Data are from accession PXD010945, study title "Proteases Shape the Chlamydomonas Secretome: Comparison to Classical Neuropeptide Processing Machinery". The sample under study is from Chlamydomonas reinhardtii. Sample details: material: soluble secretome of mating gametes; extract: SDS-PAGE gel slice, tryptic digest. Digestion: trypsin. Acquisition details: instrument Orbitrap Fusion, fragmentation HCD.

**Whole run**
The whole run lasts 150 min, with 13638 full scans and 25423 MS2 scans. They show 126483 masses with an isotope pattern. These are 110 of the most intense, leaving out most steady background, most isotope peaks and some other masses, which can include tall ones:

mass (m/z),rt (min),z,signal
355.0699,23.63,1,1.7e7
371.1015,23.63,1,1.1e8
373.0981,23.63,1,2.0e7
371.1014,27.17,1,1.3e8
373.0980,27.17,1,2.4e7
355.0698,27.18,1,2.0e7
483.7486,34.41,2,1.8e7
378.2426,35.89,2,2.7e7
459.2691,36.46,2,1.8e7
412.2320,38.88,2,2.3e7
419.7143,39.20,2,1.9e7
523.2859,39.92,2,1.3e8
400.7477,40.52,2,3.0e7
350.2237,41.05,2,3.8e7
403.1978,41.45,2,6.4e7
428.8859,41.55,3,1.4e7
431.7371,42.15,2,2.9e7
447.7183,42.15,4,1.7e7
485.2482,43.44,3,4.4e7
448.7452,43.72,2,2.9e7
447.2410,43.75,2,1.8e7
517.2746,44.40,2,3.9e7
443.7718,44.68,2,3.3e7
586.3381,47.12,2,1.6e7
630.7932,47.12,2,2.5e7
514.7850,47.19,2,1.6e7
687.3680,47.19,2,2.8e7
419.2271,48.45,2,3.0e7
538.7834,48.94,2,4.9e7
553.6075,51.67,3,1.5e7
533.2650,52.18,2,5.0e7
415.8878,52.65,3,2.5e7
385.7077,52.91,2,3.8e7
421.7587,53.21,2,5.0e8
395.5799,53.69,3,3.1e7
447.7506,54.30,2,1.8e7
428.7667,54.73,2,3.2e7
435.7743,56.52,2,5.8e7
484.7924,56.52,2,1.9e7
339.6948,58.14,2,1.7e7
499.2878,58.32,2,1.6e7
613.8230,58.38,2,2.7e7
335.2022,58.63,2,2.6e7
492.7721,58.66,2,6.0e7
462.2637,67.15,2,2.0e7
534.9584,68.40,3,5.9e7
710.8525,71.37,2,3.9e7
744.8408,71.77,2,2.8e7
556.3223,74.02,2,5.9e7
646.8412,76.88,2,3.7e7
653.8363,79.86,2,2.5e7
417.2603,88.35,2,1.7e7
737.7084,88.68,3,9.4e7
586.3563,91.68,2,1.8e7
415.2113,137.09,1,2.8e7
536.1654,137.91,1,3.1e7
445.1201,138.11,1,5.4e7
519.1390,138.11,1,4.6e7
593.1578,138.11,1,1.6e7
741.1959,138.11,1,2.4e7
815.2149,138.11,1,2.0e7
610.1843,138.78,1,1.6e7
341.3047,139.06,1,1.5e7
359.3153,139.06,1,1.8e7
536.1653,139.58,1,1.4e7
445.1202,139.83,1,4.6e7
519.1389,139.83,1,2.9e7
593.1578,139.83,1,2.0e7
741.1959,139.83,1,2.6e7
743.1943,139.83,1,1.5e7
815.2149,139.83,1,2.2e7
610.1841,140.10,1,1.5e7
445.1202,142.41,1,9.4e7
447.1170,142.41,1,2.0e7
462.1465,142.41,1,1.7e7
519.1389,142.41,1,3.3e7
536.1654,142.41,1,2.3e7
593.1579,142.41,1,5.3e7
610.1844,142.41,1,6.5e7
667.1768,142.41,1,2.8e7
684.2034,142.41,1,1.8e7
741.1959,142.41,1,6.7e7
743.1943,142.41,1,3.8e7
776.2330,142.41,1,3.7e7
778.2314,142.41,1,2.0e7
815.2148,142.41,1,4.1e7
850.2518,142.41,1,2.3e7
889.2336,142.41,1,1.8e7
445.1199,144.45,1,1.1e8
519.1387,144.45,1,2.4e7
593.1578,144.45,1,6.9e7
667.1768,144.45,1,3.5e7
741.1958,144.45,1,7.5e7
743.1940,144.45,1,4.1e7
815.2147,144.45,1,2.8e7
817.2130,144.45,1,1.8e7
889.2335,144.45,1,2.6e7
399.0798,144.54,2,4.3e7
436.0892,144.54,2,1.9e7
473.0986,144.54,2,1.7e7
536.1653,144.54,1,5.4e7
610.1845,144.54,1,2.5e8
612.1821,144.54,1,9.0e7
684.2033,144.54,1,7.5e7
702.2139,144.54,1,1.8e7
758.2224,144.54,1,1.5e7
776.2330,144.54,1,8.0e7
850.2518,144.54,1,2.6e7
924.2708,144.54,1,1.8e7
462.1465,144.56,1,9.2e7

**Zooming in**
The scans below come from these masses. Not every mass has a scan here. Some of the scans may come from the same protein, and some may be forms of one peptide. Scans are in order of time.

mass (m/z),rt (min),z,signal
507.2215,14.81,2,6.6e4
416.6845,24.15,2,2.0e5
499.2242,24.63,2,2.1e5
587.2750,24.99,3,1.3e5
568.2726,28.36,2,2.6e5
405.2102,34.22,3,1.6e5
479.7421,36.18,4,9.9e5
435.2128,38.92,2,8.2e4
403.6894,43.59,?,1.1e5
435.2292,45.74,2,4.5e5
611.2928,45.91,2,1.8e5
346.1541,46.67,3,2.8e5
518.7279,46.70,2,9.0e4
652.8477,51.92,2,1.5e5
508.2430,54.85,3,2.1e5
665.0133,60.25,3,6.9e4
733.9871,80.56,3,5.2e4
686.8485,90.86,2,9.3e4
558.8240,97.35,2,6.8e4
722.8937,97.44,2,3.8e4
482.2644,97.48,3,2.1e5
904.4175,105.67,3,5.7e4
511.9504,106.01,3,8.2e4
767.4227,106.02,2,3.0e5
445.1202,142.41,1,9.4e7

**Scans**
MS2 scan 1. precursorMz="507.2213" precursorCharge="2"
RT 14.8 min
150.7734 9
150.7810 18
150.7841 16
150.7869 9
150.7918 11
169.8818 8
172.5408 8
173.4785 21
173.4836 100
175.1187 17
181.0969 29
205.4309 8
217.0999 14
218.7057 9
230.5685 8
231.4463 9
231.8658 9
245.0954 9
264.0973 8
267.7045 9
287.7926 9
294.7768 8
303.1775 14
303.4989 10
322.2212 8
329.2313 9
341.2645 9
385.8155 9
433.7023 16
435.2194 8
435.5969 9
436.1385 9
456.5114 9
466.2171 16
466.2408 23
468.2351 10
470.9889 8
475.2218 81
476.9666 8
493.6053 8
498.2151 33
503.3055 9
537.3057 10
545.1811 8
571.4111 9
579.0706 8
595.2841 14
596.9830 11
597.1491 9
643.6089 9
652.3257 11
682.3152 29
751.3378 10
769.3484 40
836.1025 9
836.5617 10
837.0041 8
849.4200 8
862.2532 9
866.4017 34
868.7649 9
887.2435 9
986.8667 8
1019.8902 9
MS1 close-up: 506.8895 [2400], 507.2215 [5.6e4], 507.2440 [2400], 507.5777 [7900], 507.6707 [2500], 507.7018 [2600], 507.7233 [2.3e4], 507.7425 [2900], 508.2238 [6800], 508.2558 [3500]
Putative peptide: M[Oxidation]PSSEYQR
P(correct): 0.99
From: DNA sliding clamp PCNA (CHLRE_12g515850v5, A8JHX0)
Labelled peaks:
y1: 175.1187
b2-CH4SO: 181.0969
a2: 217.0999
b2: 245.0954
y2: 303.1775
y7(2+): 433.7023
y3: 466.2408
precursor-CH4SO(2+): 475.2218
precursor-H2O(2+): 498.2151
y4: 595.2841
y5: 682.3152
y6-H2O: 751.3378
y6: 769.3484
y7: 866.4017

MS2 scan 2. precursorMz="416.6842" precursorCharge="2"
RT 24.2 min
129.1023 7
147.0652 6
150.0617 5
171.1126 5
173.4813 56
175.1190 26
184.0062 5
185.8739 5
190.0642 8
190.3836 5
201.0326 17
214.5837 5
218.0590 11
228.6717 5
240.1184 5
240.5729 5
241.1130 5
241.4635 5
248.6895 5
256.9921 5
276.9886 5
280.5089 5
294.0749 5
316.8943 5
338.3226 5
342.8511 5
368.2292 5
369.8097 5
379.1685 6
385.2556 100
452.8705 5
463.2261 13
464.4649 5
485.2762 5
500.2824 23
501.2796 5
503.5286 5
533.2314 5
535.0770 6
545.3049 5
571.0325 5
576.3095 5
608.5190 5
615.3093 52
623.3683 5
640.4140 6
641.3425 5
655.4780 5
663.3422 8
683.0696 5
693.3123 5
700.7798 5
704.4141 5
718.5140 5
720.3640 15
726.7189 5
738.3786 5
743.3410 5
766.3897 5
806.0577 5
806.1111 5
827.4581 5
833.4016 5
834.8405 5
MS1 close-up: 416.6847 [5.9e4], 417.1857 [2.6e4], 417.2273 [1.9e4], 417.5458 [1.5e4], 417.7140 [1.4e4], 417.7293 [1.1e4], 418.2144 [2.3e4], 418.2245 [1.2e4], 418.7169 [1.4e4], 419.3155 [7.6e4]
Putative peptide: GC[Carbamidomethyl]DDPIR
P(correct): 0.95
From: peptidylprolyl isomerase (CHLRE_01g012150v5, A0A2K3E5I4)
Labelled peaks:
y1: 175.1190
a2: 190.0642
b2: 218.0590
y3-NH3: 368.2292
y6-H2O(2+): 379.1685
y3: 385.2556
y4: 500.2824
y5: 615.3093

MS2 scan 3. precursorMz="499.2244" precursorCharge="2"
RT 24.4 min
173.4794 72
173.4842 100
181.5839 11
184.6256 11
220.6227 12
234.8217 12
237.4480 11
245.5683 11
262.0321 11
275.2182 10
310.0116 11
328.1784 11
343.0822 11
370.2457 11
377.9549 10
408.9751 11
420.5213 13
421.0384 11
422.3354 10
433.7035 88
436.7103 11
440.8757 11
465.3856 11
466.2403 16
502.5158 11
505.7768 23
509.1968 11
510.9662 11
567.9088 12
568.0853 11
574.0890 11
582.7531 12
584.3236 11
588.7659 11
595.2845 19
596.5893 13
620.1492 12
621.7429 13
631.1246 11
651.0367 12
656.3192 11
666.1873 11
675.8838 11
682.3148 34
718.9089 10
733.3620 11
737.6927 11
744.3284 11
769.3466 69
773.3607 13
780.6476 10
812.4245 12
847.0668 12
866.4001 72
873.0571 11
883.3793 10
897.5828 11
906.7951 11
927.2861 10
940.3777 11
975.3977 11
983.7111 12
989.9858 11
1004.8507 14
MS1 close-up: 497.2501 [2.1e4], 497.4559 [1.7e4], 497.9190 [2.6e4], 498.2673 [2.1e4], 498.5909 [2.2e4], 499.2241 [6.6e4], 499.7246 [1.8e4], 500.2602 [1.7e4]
Compared with scan 1, this peptide measures about 15.99 Da lighter. The peaks in common include that scan's y3, y4, y5, y6, y7 and y7(2+).
Putative peptide: MPSSEYQR
P(correct): 0.99
From: DNA sliding clamp PCNA (CHLRE_12g515850v5, A8JHX0)
Labelled peaks:
y7(2+): 433.7035
y3: 466.2403
y4: 595.2845
y5: 682.3148
y6: 769.3466
y7: 866.4001

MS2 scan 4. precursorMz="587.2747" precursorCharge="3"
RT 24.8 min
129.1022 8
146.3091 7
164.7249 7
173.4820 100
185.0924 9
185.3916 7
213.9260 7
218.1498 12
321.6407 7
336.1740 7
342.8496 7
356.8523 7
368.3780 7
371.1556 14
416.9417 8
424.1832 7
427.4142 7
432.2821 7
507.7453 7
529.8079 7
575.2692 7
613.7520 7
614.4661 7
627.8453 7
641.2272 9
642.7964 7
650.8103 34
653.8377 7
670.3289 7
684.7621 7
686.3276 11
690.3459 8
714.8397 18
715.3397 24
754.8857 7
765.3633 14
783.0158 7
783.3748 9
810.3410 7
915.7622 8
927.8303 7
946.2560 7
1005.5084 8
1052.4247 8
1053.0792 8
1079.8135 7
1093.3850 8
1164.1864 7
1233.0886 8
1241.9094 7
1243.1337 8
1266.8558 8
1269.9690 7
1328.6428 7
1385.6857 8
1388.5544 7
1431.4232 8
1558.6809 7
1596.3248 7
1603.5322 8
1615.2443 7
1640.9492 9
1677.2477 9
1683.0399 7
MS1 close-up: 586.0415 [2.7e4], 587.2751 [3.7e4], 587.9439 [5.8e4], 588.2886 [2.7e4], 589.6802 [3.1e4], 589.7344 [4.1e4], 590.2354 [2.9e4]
Putative peptide: ETTGAGSAAHNESDTIAK
P(correct): 0.90
From: Uncharacterized protein (CHLRE_09g414200v5, A8J4X1)
Labelled peaks:
y1-H2O: 129.1022
y2: 218.1498
b4-H2O: 371.1556
y4: 432.2821
y9(2+): 507.7453
y13(2+): 650.8103
y14(2+): 686.3276
y15(2+): 714.8397
y15(2+) iso1: 715.3397
y16(2+): 765.3633

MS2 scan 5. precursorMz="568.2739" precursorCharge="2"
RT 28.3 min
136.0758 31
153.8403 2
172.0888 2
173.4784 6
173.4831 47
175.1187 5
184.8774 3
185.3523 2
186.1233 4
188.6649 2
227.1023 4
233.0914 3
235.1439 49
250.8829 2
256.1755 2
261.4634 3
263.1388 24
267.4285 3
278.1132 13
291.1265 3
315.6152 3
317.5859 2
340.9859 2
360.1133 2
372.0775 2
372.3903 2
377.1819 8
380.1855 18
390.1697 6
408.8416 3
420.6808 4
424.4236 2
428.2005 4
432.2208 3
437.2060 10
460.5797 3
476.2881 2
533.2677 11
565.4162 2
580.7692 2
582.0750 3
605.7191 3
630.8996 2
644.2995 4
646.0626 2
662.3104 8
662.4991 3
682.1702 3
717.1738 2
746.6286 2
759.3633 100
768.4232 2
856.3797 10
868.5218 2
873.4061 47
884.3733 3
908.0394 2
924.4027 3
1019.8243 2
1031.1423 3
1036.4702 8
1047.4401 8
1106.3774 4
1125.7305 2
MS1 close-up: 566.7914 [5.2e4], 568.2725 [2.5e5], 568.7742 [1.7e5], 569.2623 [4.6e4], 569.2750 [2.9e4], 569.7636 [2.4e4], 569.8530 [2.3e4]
Putative peptide: VYNPETQER
P(correct): 0.99
From: Uncharacterized protein (CHLRE_13g573250v5, A8HSU1)
Labelled peaks:
Y immonium: 136.0758
y1: 175.1187
internal PE: 227.1023
a2: 235.1439
b2: 263.1388
internal YN: 278.1132
b3: 377.1819
y6(2+): 380.1855
y7-H2O(2+): 428.2005
y3: 432.2208
y7(2+): 437.2060
y4: 533.2677
y5-H2O: 644.2995
y5: 662.3104
y6: 759.3633
y7-NH3: 856.3797
y7: 873.4061
y8: 1036.4702

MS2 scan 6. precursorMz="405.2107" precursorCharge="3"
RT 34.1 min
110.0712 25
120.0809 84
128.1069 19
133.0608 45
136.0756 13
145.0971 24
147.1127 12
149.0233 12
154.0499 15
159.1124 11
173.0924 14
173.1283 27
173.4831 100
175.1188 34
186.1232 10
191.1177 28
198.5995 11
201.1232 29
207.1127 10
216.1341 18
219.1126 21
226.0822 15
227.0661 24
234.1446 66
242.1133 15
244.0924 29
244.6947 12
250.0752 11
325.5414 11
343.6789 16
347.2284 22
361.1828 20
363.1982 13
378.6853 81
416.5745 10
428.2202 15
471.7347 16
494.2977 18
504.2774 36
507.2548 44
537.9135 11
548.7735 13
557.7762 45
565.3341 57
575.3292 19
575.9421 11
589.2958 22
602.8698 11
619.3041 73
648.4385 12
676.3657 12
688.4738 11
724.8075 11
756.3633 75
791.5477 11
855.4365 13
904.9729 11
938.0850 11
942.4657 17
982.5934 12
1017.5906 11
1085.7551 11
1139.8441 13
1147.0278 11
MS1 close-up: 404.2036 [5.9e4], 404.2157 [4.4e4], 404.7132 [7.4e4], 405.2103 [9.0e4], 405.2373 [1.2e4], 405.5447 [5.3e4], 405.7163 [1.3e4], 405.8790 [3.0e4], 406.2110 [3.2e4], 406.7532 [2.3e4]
Putative peptide: VTASVHDSLER
P(correct): 0.99
From: NADP-dependent oxidoreductase domain-containing protein (CHLRE_14g630400v5, A0A2K3CYM5)
Labelled peaks:
H immonium: 110.0712
a2: 173.1283
y1: 175.1188
b2: 201.1232
y6(2+): 378.6853
y7(2+): 428.2202
y8(2+): 471.7347
y4: 504.2774
y9(2+): 507.2548
y10-H2O(2+): 548.7735
y10(2+): 557.7762
y5: 619.3041
y6: 756.3633
y7: 855.4365
y8: 942.4657

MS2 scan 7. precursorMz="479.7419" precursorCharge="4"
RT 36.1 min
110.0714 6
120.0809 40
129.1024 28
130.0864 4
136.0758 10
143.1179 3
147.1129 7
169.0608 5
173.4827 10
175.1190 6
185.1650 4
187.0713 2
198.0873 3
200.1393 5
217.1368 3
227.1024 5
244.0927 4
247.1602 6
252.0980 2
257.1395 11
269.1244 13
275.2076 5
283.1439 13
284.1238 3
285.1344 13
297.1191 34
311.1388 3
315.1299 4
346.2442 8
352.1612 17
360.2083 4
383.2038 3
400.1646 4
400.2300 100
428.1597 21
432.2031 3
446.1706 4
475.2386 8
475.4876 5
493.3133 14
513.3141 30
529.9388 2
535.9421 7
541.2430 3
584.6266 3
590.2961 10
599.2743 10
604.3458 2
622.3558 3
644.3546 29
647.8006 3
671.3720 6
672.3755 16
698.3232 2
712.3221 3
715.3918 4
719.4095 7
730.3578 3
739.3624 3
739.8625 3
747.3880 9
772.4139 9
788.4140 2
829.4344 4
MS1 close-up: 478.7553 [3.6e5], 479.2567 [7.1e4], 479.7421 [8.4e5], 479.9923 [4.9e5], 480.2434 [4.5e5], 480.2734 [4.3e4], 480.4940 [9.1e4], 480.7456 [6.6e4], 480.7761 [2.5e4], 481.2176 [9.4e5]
Putative peptide: no confident match

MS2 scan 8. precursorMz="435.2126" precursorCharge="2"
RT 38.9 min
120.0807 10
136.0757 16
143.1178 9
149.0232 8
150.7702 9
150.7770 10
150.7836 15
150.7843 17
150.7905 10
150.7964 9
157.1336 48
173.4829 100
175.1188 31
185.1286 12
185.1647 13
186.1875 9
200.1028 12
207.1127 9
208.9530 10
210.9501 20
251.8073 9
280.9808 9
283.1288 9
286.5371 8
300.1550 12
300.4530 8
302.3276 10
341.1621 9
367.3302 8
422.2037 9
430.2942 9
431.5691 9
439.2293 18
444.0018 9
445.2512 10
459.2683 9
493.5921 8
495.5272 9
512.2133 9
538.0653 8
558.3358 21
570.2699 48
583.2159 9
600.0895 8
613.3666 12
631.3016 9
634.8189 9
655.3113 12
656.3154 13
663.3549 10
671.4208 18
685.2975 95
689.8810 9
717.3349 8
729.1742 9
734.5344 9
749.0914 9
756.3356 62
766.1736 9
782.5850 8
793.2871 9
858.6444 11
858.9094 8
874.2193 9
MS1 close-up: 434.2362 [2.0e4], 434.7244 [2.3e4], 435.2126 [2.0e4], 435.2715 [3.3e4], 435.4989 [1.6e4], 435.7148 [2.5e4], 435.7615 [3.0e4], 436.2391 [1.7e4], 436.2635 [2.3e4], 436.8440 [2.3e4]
Putative peptide: LADMYTR
P(correct): 0.99
From: Isovaleryl-CoA dehydrogenase, mitochondrial (CHLRE_06g296400v5, A8IPE0)
Labelled peaks:
Y immonium: 136.0757
a2: 157.1336
y1: 175.1188
b2: 185.1286
b3: 300.1550
y3-NH3: 422.2037
y3: 439.2293
y4: 570.2699
y5: 685.2975
y6: 756.3356

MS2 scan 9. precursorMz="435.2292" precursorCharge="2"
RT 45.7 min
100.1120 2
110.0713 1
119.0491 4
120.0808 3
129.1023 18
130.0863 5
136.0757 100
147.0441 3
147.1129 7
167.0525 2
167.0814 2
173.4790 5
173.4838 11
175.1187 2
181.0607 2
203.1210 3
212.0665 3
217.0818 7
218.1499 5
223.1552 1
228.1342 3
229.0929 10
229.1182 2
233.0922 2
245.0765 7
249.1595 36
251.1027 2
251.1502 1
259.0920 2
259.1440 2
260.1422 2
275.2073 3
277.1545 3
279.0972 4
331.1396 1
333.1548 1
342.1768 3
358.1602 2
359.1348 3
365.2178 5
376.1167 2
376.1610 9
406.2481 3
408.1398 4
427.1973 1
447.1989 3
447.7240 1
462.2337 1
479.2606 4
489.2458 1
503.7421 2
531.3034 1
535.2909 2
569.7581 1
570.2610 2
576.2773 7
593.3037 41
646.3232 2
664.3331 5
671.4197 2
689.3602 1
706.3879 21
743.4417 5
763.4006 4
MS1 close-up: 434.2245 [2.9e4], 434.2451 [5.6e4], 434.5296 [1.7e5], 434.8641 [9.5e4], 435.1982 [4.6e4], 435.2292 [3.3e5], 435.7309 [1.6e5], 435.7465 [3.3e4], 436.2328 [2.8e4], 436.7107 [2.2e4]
Putative peptide: YLNNFAK
P(correct): 0.99
From: DNA sliding clamp PCNA (CHLRE_12g515850v5, A8JHX0)
Labelled peaks:
F immonium: 120.0808
y1-H2O: 129.1023
y1-NH3: 130.0863
Y immonium: 136.0757
y1: 147.1129
y2: 218.1499
internal LN: 228.1342
internal NN: 229.0929
a2: 249.1595
b2-H2O: 259.1440
b2: 277.1545
internal NFA: 333.1548
internal LNN: 342.1768
y3: 365.2178
internal NNF: 376.1610
internal NNFA: 447.1989
y4-NH3: 462.2337
y4: 479.2606
internal LNNF: 489.2458
y5-NH3: 576.2773
y5: 593.3037
y6-NH3: 689.3602
y6: 706.3879
Looks chimeric with: YDEMVEEMKK (3+), giving y2 275.2073, b2 279.0972, y3 406.2481, b3 408.1398, y4 535.2909, y5 664.3331, y6 763.4006

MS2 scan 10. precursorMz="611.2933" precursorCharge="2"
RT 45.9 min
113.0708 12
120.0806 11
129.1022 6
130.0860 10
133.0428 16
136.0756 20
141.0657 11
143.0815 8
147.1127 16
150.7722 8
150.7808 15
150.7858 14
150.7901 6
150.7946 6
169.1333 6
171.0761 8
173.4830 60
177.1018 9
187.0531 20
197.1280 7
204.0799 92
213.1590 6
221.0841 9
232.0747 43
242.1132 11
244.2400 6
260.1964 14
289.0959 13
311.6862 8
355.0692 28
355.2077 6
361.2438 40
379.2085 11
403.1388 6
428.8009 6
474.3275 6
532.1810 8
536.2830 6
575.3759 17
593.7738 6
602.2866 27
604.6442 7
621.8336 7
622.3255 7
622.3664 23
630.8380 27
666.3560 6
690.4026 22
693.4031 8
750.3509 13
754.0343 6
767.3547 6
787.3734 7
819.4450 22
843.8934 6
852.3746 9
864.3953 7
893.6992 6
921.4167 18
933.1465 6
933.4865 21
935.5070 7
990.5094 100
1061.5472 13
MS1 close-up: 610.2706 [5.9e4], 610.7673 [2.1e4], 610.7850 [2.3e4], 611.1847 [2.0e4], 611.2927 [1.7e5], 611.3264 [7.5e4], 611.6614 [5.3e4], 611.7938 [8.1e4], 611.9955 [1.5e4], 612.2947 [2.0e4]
Putative peptide: C[Carbamidomethyl]AGNEDTITLK
P(correct): 0.99
From: DNA sliding clamp PCNA (CHLRE_12g515850v5, A8JHX0)
Labelled peaks:
y1-H2O: 129.1022
y1-NH3: 130.0860
a1: 133.0428
y1: 147.1127
a2: 204.0799
b2: 232.0747
y2: 260.1964
b3: 289.0959
y3: 361.2438
b4: 403.1388
y4: 474.3275
b5: 532.1810
y5: 575.3759
precursor-H2O(2+): 602.2866
y6: 690.4026
y7: 819.4450
y8: 933.4865
y9: 990.5094
y10: 1061.5472
Looks chimeric with: ADLGNGAQDGFR (2+), giving y3 379.2085, y7 750.3509, y8 864.3953, y9 921.4167

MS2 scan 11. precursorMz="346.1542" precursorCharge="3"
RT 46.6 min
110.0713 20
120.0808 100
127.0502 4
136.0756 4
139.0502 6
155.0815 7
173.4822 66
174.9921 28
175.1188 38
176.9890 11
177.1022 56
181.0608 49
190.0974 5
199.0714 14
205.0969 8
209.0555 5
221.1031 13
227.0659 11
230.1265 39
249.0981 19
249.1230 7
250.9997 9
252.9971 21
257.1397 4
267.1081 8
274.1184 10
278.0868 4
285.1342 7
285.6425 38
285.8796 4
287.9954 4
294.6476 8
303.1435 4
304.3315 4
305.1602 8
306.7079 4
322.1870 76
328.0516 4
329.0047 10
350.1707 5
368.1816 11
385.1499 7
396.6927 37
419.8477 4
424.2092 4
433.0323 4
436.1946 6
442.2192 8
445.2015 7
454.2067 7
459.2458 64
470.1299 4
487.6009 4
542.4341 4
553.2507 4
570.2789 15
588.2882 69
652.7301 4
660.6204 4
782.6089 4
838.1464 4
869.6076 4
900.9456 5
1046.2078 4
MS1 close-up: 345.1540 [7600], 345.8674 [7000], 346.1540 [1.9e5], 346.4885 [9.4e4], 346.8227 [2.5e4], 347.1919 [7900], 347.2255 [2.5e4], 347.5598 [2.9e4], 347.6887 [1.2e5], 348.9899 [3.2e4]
Putative peptide: EDGFEHFR
P(correct): 0.99
From: DNA sliding clamp PCNA (CHLRE_12g515850v5, A8JHX0)
Labelled peaks:
H immonium: 110.0713
F immonium: 120.0808
y1: 175.1188
internal GF-CO: 177.1022
internal GF: 205.0969
b2-H2O: 227.0659
y3(2+): 230.1265
internal EH-H2O: 249.0981
internal HF-CO: 257.1397
internal EH: 267.1081
internal HF: 285.1342
y4-H2O(2+): 285.6425
y4(2+): 294.6476
y2-NH3: 305.1602
y2: 322.1870
y5(2+): 368.1816
y6(2+): 396.6927
y3-NH3: 442.2192
y7-H2O(2+): 445.2015
y7(2+): 454.2067
y3: 459.2458
y4-H2O: 570.2789
y4: 588.2882

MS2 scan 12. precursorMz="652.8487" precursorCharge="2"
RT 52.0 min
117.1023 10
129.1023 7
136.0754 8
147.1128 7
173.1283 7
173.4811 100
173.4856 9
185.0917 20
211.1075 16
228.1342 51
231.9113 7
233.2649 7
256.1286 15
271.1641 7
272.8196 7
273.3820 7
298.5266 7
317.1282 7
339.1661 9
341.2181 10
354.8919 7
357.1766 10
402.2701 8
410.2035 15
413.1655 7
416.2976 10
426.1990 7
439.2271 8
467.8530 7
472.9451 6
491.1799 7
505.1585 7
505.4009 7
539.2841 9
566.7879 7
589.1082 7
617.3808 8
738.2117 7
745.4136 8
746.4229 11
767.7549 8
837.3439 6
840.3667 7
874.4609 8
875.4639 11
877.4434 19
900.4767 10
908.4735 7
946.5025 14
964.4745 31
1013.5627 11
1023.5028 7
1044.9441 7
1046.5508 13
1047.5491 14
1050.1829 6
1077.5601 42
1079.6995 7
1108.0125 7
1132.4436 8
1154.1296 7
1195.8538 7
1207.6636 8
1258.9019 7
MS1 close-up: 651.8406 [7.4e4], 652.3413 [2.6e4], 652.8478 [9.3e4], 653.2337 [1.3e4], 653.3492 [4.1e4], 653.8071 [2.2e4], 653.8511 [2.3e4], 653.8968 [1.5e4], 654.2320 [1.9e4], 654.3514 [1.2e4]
Putative peptide: VQLSN[Deamidated]GM[Oxidation]VAAVAK
P(correct): 0.40
From: peptidylprolyl isomerase (CHLRE_01g012150v5, A0A2K3E5I4), if the peptide is right
Labelled peaks:
y1-H2O: 129.1023
y1: 147.1128
b2-NH3: 211.1075
b2: 228.1342
b3: 341.2181
y9(2+): 439.2271
y11(2+): 539.2841
y9: 877.4434
y10-CH4SO: 900.4767
y10: 964.4745
y11-CH4SO: 1013.5627
y11: 1077.5601

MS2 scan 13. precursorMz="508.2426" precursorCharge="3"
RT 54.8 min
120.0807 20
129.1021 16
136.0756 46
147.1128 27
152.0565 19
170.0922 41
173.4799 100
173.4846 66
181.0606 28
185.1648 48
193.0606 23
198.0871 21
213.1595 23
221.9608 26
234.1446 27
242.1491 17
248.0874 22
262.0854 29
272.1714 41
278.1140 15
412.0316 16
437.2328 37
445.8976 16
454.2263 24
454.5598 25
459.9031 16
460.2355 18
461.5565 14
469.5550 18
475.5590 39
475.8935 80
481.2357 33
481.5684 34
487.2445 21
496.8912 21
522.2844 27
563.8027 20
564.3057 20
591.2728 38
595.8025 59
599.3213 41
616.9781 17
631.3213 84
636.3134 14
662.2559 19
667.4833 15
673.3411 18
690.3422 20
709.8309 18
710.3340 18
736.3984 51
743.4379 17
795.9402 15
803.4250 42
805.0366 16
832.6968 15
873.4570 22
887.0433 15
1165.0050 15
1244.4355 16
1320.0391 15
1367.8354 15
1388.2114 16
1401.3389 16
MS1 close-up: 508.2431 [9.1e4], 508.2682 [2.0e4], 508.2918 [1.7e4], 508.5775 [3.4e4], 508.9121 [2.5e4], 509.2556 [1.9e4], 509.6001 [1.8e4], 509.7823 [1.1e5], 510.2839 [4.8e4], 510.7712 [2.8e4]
Putative peptide: NM[Oxidation]AM[Oxidation]GIHFQNLSK
P(correct): 0.99
From: DNA sliding clamp PCNA (CHLRE_12g515850v5, A8JHX0)
Labelled peaks:
F immonium: 120.0807
y1-H2O: 129.1021
y1: 147.1128
b2-CH4SO: 198.0871
y2: 234.1446
b2: 262.0854
y7(2+): 437.2328
y9(2+): 522.2844
y10-CH4SO(2+): 563.8027
y10-CH4SO(2+) iso1: 564.3057
y10(2+): 595.8025
y11-CH4SO(2+): 599.3213
y11(2+): 631.3213
y6: 736.3984
y7: 873.4570

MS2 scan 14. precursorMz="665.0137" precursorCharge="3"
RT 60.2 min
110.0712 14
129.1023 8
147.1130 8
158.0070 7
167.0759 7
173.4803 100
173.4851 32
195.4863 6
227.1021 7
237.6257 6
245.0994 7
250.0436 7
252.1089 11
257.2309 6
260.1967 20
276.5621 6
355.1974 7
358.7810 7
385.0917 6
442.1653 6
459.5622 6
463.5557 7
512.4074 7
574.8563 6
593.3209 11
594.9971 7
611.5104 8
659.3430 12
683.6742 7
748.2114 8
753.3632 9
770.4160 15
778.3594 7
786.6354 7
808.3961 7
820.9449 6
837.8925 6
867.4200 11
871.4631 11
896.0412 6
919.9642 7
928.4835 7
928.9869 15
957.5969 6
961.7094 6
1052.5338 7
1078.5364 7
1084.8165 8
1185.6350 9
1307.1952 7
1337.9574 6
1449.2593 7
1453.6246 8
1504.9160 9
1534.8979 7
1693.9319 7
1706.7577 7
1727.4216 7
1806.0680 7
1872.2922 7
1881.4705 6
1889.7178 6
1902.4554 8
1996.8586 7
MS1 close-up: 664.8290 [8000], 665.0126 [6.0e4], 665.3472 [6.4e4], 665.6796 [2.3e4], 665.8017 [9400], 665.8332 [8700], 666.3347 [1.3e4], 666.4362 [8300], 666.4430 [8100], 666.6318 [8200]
Putative peptide: HNTTPEKPEEQTIIDLK
P(correct): 0.99
From: DNA sliding clamp PCNA (CHLRE_12g515850v5, A8JHX0)
Labelled peaks:
H immonium: 110.0712
y1-H2O: 129.1023
y1: 147.1130
b2: 252.1089
y2: 260.1967
internal PEK: 355.1974
y10(2+): 593.3209
precursor-NH3(3+): 659.3430
b13(2+): 753.3632
y13(2+): 770.4160
b7: 808.3961
y14(2+): 820.9449
b15(2+): 867.4200
y15(2+): 871.4631
y16-NH3(2+): 919.9642
y16(2+): 928.4835
y16(2+) iso1: 928.9869
y10: 1185.6350

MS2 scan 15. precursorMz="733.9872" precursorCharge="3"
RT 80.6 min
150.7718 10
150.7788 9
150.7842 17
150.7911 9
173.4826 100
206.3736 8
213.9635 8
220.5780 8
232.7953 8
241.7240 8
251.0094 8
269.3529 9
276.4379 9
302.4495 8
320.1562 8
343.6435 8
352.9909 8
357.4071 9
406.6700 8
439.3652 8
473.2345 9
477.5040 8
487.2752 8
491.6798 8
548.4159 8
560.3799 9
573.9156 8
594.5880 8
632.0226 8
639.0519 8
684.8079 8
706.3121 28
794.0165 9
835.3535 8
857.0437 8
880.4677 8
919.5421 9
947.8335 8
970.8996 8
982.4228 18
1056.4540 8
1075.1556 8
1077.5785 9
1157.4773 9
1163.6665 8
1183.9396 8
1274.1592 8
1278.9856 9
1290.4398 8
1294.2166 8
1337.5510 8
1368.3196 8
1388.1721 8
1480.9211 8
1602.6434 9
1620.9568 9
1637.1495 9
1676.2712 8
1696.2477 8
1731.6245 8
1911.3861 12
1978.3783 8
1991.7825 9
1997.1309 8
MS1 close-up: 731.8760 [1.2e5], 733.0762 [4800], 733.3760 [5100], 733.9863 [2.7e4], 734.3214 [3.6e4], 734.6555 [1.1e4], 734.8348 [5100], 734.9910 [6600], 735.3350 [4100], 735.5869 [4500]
Putative peptide: AEDNADQLTLM[Oxidation]FESSNQDR
P(correct): 0.60
From: DNA sliding clamp PCNA (CHLRE_12g515850v5, A8JHX0), if the peptide is right
Labelled peaks:
y6: 706.3121
y7: 835.3535
y8: 982.4228
y18-NH3(2+): 1056.4540

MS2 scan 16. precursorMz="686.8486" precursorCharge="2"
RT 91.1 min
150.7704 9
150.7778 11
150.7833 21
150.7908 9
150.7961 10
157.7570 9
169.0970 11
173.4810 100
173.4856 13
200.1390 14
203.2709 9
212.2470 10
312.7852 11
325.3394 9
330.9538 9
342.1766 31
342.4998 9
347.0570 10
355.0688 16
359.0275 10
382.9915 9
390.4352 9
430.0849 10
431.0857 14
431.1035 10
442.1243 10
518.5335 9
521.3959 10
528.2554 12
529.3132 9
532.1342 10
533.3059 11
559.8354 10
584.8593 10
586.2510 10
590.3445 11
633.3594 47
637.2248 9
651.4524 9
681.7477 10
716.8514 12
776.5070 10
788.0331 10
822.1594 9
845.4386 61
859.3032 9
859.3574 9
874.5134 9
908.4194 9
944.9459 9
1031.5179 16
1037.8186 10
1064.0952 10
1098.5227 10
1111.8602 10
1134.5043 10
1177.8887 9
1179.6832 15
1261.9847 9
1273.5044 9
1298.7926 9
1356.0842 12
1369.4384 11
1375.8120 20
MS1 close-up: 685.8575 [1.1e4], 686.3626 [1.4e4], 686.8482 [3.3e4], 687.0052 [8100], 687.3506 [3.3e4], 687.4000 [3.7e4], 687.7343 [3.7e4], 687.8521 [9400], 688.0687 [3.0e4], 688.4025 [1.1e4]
Putative peptide: VNQWPDPEFIK
P(correct): 0.90
From: Uncharacterized protein (CHLRE_13g573250v5, A8HSU1)
Labelled peaks:
b3: 342.1766
b4: 528.2554
y5: 633.3594
y7: 845.4386
y8: 1031.5179

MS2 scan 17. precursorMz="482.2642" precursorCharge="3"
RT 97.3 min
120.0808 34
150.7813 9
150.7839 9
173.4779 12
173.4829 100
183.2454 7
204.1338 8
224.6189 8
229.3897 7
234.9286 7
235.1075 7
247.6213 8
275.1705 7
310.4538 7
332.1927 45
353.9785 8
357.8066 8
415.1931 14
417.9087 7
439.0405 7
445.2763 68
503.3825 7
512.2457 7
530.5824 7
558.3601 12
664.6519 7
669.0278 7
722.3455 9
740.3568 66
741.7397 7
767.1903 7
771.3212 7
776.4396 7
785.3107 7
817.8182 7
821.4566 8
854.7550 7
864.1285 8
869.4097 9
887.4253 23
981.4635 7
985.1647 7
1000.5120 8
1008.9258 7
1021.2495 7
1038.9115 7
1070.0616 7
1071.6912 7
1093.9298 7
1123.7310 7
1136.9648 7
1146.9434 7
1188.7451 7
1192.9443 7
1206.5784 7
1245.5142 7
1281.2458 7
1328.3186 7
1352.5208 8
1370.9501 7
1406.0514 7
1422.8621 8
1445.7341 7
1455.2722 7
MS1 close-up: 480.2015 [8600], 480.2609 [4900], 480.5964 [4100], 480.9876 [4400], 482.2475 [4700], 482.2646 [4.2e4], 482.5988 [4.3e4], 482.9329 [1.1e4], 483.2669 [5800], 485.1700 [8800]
Putative peptide: EREPLDFIIGAGK
P(correct): 0.99
From: peptidylprolyl isomerase (CHLRE_01g012150v5, A0A2K3E5I4)
Labelled peaks:
F immonium: 120.0808
y2: 204.1338
b4-H2O(2+): 247.6213
y3: 275.1705
y4: 332.1927
b3: 415.1931
y5: 445.2763
b4: 512.2457
y6: 558.3601
b6-H2O: 722.3455
b6: 740.3568
b7-H2O: 869.4097
b7: 887.4253
b8: 1000.5120

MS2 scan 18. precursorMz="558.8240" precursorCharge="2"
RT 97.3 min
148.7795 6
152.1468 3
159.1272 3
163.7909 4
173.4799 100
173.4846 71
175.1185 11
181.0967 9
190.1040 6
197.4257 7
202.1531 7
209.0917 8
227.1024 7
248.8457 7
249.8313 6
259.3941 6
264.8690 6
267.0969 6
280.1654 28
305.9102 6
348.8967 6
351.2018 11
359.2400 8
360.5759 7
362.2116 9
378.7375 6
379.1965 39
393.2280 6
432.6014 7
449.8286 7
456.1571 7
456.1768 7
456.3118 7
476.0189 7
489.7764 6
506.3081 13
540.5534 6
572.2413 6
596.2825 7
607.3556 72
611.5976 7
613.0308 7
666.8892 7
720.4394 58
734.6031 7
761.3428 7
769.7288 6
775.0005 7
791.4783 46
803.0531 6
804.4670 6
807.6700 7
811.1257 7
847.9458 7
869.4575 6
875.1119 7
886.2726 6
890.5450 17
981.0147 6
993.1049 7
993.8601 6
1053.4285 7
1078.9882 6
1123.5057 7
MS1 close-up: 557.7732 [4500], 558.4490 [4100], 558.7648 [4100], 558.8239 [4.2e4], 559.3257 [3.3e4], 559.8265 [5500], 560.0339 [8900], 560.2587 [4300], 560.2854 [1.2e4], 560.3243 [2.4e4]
Putative peptide: EPVALTFALR
P(correct): 0.99
From: DNA sliding clamp PCNA (CHLRE_12g515850v5, A8JHX0)
Labelled peaks:
y1: 175.1185
b2-H2O: 209.0917
b2: 227.1024
y3: 359.2400
b4-H2O: 379.1965
y4: 506.3081
y5: 607.3556
y6: 720.4394
y7: 791.4783
y8: 890.5450

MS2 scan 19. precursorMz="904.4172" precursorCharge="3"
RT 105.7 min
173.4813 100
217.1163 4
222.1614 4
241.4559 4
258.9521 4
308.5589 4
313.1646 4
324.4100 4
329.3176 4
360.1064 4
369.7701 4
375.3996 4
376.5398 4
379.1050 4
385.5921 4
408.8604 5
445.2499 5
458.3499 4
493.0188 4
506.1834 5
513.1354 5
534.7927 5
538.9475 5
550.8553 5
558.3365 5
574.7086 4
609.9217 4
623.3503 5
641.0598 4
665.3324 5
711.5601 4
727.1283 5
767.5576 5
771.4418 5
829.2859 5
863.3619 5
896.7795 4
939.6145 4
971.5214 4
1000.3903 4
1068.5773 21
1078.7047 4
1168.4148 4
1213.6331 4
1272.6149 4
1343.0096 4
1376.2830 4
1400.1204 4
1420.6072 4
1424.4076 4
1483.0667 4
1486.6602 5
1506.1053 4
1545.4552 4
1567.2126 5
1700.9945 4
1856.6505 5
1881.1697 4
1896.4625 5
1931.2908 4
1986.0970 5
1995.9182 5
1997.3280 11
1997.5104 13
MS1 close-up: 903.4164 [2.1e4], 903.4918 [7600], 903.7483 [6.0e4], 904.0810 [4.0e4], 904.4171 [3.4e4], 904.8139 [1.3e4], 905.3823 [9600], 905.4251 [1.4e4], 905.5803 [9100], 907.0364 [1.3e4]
Putative peptide: GSDTC[Carbamidomethyl]ELVFENC[Carbamidomethyl]EVPAENVLGGVGR isolated at M+3
P(correct): 0.60
From: Isovaleryl-CoA dehydrogenase, mitochondrial (CHLRE_06g296400v5, A8IPE0), if the peptide is right
Labelled peaks:
y5: 445.2499
y11(2+): 534.7927
y6: 558.3365
y8: 771.4418
y10: 971.5214
y11: 1068.5773

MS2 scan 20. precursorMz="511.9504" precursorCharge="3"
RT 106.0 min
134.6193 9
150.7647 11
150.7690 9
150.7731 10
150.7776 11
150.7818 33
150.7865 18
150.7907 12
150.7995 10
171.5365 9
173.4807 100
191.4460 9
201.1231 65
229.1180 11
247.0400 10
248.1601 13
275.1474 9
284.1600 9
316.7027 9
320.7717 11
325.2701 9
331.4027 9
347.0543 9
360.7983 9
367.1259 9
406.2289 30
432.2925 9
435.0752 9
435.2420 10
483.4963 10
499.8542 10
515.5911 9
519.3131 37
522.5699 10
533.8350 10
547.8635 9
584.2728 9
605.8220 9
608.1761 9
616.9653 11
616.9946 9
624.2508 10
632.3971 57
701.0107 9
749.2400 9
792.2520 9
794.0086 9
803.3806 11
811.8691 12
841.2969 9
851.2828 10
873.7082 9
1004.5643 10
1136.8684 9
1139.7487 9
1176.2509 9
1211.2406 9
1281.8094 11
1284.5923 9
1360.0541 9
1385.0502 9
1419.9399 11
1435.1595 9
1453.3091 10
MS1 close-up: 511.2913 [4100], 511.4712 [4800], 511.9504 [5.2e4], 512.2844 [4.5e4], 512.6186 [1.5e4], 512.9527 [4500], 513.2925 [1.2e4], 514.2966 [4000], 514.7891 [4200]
Putative peptide: DLTSIGDTVLISATK
P(correct): 0.99
From: DNA sliding clamp PCNA (CHLRE_12g515850v5, A8JHX0)
Labelled peaks:
a2: 201.1231
b2: 229.1180
y2: 248.1601
y6(2+): 316.7027
y4: 406.2289
y5: 519.3131
y6: 632.3971
b8: 803.3806
y10: 1004.5643

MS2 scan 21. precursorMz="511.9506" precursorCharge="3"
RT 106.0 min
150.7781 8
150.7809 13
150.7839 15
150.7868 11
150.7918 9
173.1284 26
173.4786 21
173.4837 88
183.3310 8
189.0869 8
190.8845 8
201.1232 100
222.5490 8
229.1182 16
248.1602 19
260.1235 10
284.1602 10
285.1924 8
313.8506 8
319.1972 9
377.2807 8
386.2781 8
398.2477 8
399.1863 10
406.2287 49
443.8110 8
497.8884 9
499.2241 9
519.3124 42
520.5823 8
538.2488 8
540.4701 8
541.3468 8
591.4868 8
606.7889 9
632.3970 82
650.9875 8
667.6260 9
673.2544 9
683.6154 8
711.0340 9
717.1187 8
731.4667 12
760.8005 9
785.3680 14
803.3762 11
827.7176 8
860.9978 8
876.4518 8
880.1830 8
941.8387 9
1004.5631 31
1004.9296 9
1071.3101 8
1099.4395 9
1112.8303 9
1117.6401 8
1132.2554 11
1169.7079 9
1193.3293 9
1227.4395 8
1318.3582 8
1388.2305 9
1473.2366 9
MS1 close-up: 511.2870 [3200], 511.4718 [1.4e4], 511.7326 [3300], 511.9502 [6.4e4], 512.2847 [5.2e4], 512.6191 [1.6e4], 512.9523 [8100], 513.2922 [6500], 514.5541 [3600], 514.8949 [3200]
Same precursor as scan 20 and at about the same time. Shared peaks include that scan's b2, b8, y2, y4, y5, y6 and y10.
Putative peptide: DLTSIGDTVLISATK
P(correct): 0.99
From: DNA sliding clamp PCNA (CHLRE_12g515850v5, A8JHX0)
Labelled peaks:
internal TS: 189.0869
a2: 201.1232
b2: 229.1182
y2: 248.1602
internal SAT: 260.1235
y3: 319.1972
b4-H2O: 399.1863
y4: 406.2287
y5: 519.3124
y6: 632.3970
y7: 731.4667
b8-H2O: 785.3680
b8: 803.3762
y10: 1004.5631
y11: 1117.6401

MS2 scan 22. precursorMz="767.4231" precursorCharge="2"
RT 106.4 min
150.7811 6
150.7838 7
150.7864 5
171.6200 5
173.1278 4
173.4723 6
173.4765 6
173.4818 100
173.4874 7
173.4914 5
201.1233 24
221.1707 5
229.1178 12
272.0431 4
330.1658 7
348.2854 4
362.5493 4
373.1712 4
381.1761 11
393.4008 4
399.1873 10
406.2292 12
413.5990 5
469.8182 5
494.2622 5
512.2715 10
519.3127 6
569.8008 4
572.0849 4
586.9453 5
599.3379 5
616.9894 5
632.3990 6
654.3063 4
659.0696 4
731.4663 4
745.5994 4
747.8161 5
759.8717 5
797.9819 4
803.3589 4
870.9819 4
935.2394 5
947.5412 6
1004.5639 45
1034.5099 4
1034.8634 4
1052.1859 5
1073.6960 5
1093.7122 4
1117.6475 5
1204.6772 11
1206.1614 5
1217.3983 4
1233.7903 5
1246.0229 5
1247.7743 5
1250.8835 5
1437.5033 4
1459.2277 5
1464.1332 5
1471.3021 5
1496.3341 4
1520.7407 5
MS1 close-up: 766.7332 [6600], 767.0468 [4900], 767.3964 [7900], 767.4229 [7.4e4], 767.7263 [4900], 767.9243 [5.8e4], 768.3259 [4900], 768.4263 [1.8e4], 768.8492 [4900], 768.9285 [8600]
The same neutral mass as scan 21, at another charge and at about the same time. Recurring here: that scan's b2, y4, y5, y6, y7, y10 and y11.
Putative peptide: DLTSIGDTVLISATK
P(correct): 0.99
From: DNA sliding clamp PCNA (CHLRE_12g515850v5, A8JHX0)
Labelled peaks:
a2: 201.1233
b2: 229.1178
b3: 330.1658
internal SIGD: 373.1712
b4-H2O: 399.1873
y4: 406.2292
b5-H2O: 512.2715
y5: 519.3127
y6: 632.3990
y7: 731.4663
y9: 947.5412
y10: 1004.5639
y11: 1117.6475
y12: 1204.6772

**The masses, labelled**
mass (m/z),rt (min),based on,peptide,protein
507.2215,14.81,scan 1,M[Oxidation]PSSEYQR,DNA sliding clamp PCNA (A8JHX0)
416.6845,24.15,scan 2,GC[Carbamidomethyl]DDPIR,peptidylprolyl isomerase (A0A2K3E5I4)
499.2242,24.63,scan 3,MPSSEYQR,DNA sliding clamp PCNA (A8JHX0)
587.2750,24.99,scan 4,ETTGAGSAAHNESDTIAK,Uncharacterized protein (A8J4X1)
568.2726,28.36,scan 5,VYNPETQER,Uncharacterized protein (A8HSU1)
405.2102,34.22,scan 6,VTASVHDSLER,NADP-dependent oxidoreductase domain-containing protein (A0A2K3CYM5)
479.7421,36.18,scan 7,unlabelled,-
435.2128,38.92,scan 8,LADMYTR,"Isovaleryl-CoA dehydrogenase, mitochondrial (A8IPE0)"
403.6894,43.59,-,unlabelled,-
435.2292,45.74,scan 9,YLNNFAK,DNA sliding clamp PCNA (A8JHX0)
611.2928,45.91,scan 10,C[Carbamidomethyl]AGNEDTITLK,DNA sliding clamp PCNA (A8JHX0)
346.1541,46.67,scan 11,EDGFEHFR,DNA sliding clamp PCNA (A8JHX0)
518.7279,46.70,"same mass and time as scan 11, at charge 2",EDGFEHFR,DNA sliding clamp PCNA (A8JHX0)
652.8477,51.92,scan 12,VQLSN[Deamidated]GM[Oxidation]VAAVAK (only a guess),"peptidylprolyl isomerase (A0A2K3E5I4), if the peptide is right"
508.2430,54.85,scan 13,NM[Oxidation]AM[Oxidation]GIHFQNLSK,DNA sliding clamp PCNA (A8JHX0)
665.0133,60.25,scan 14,HNTTPEKPEEQTIIDLK,DNA sliding clamp PCNA (A8JHX0)
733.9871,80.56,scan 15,AEDNADQLTLM[Oxidation]FESSNQDR (uncertain),"DNA sliding clamp PCNA (A8JHX0), if the peptide is right"
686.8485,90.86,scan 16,VNQWPDPEFIK,Uncharacterized protein (A8HSU1)
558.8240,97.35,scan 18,EPVALTFALR,DNA sliding clamp PCNA (A8JHX0)
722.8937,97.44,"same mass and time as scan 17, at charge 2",EREPLDFIIGAGK,peptidylprolyl isomerase (A0A2K3E5I4)
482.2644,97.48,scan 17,EREPLDFIIGAGK,peptidylprolyl isomerase (A0A2K3E5I4)
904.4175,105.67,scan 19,GSDTC[Carbamidomethyl]ELVFENC[Carbamidomethyl]EVPAENVLGGVGR isolated at M+3 (uncertain),"Isovaleryl-CoA dehydrogenase, mitochondrial (A8IPE0), if the peptide is right"
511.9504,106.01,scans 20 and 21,DLTSIGDTVLISATK,DNA sliding clamp PCNA (A8JHX0)
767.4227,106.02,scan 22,DLTSIGDTVLISATK,DNA sliding clamp PCNA (A8JHX0)
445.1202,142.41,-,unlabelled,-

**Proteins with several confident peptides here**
- Scans 1, 3, 9, 10, 11, 13, 14, 18, 20, 21 and 22: 8 peptides of DNA sliding clamp PCNA (CHLRE_12g515850v5, A8JHX0). These scans cover residues 54-61, 65-77, 81-91, 139-146, 150-164 and 184-217 of its 268 residues. Scan 15 may belong here too.
- Scans 2 and 17: 2 peptides of peptidylprolyl isomerase (CHLRE_01g012150v5, A0A2K3E5I4). These scans cover residues 58-70 and 328-334 of its 337 residues. Scan 12 may belong here too.
- Scans 5 and 16: 2 peptides of Uncharacterized protein (CHLRE_13g573250v5, A8HSU1). These scans cover residues 40-50 and 107-115 of its 231 residues.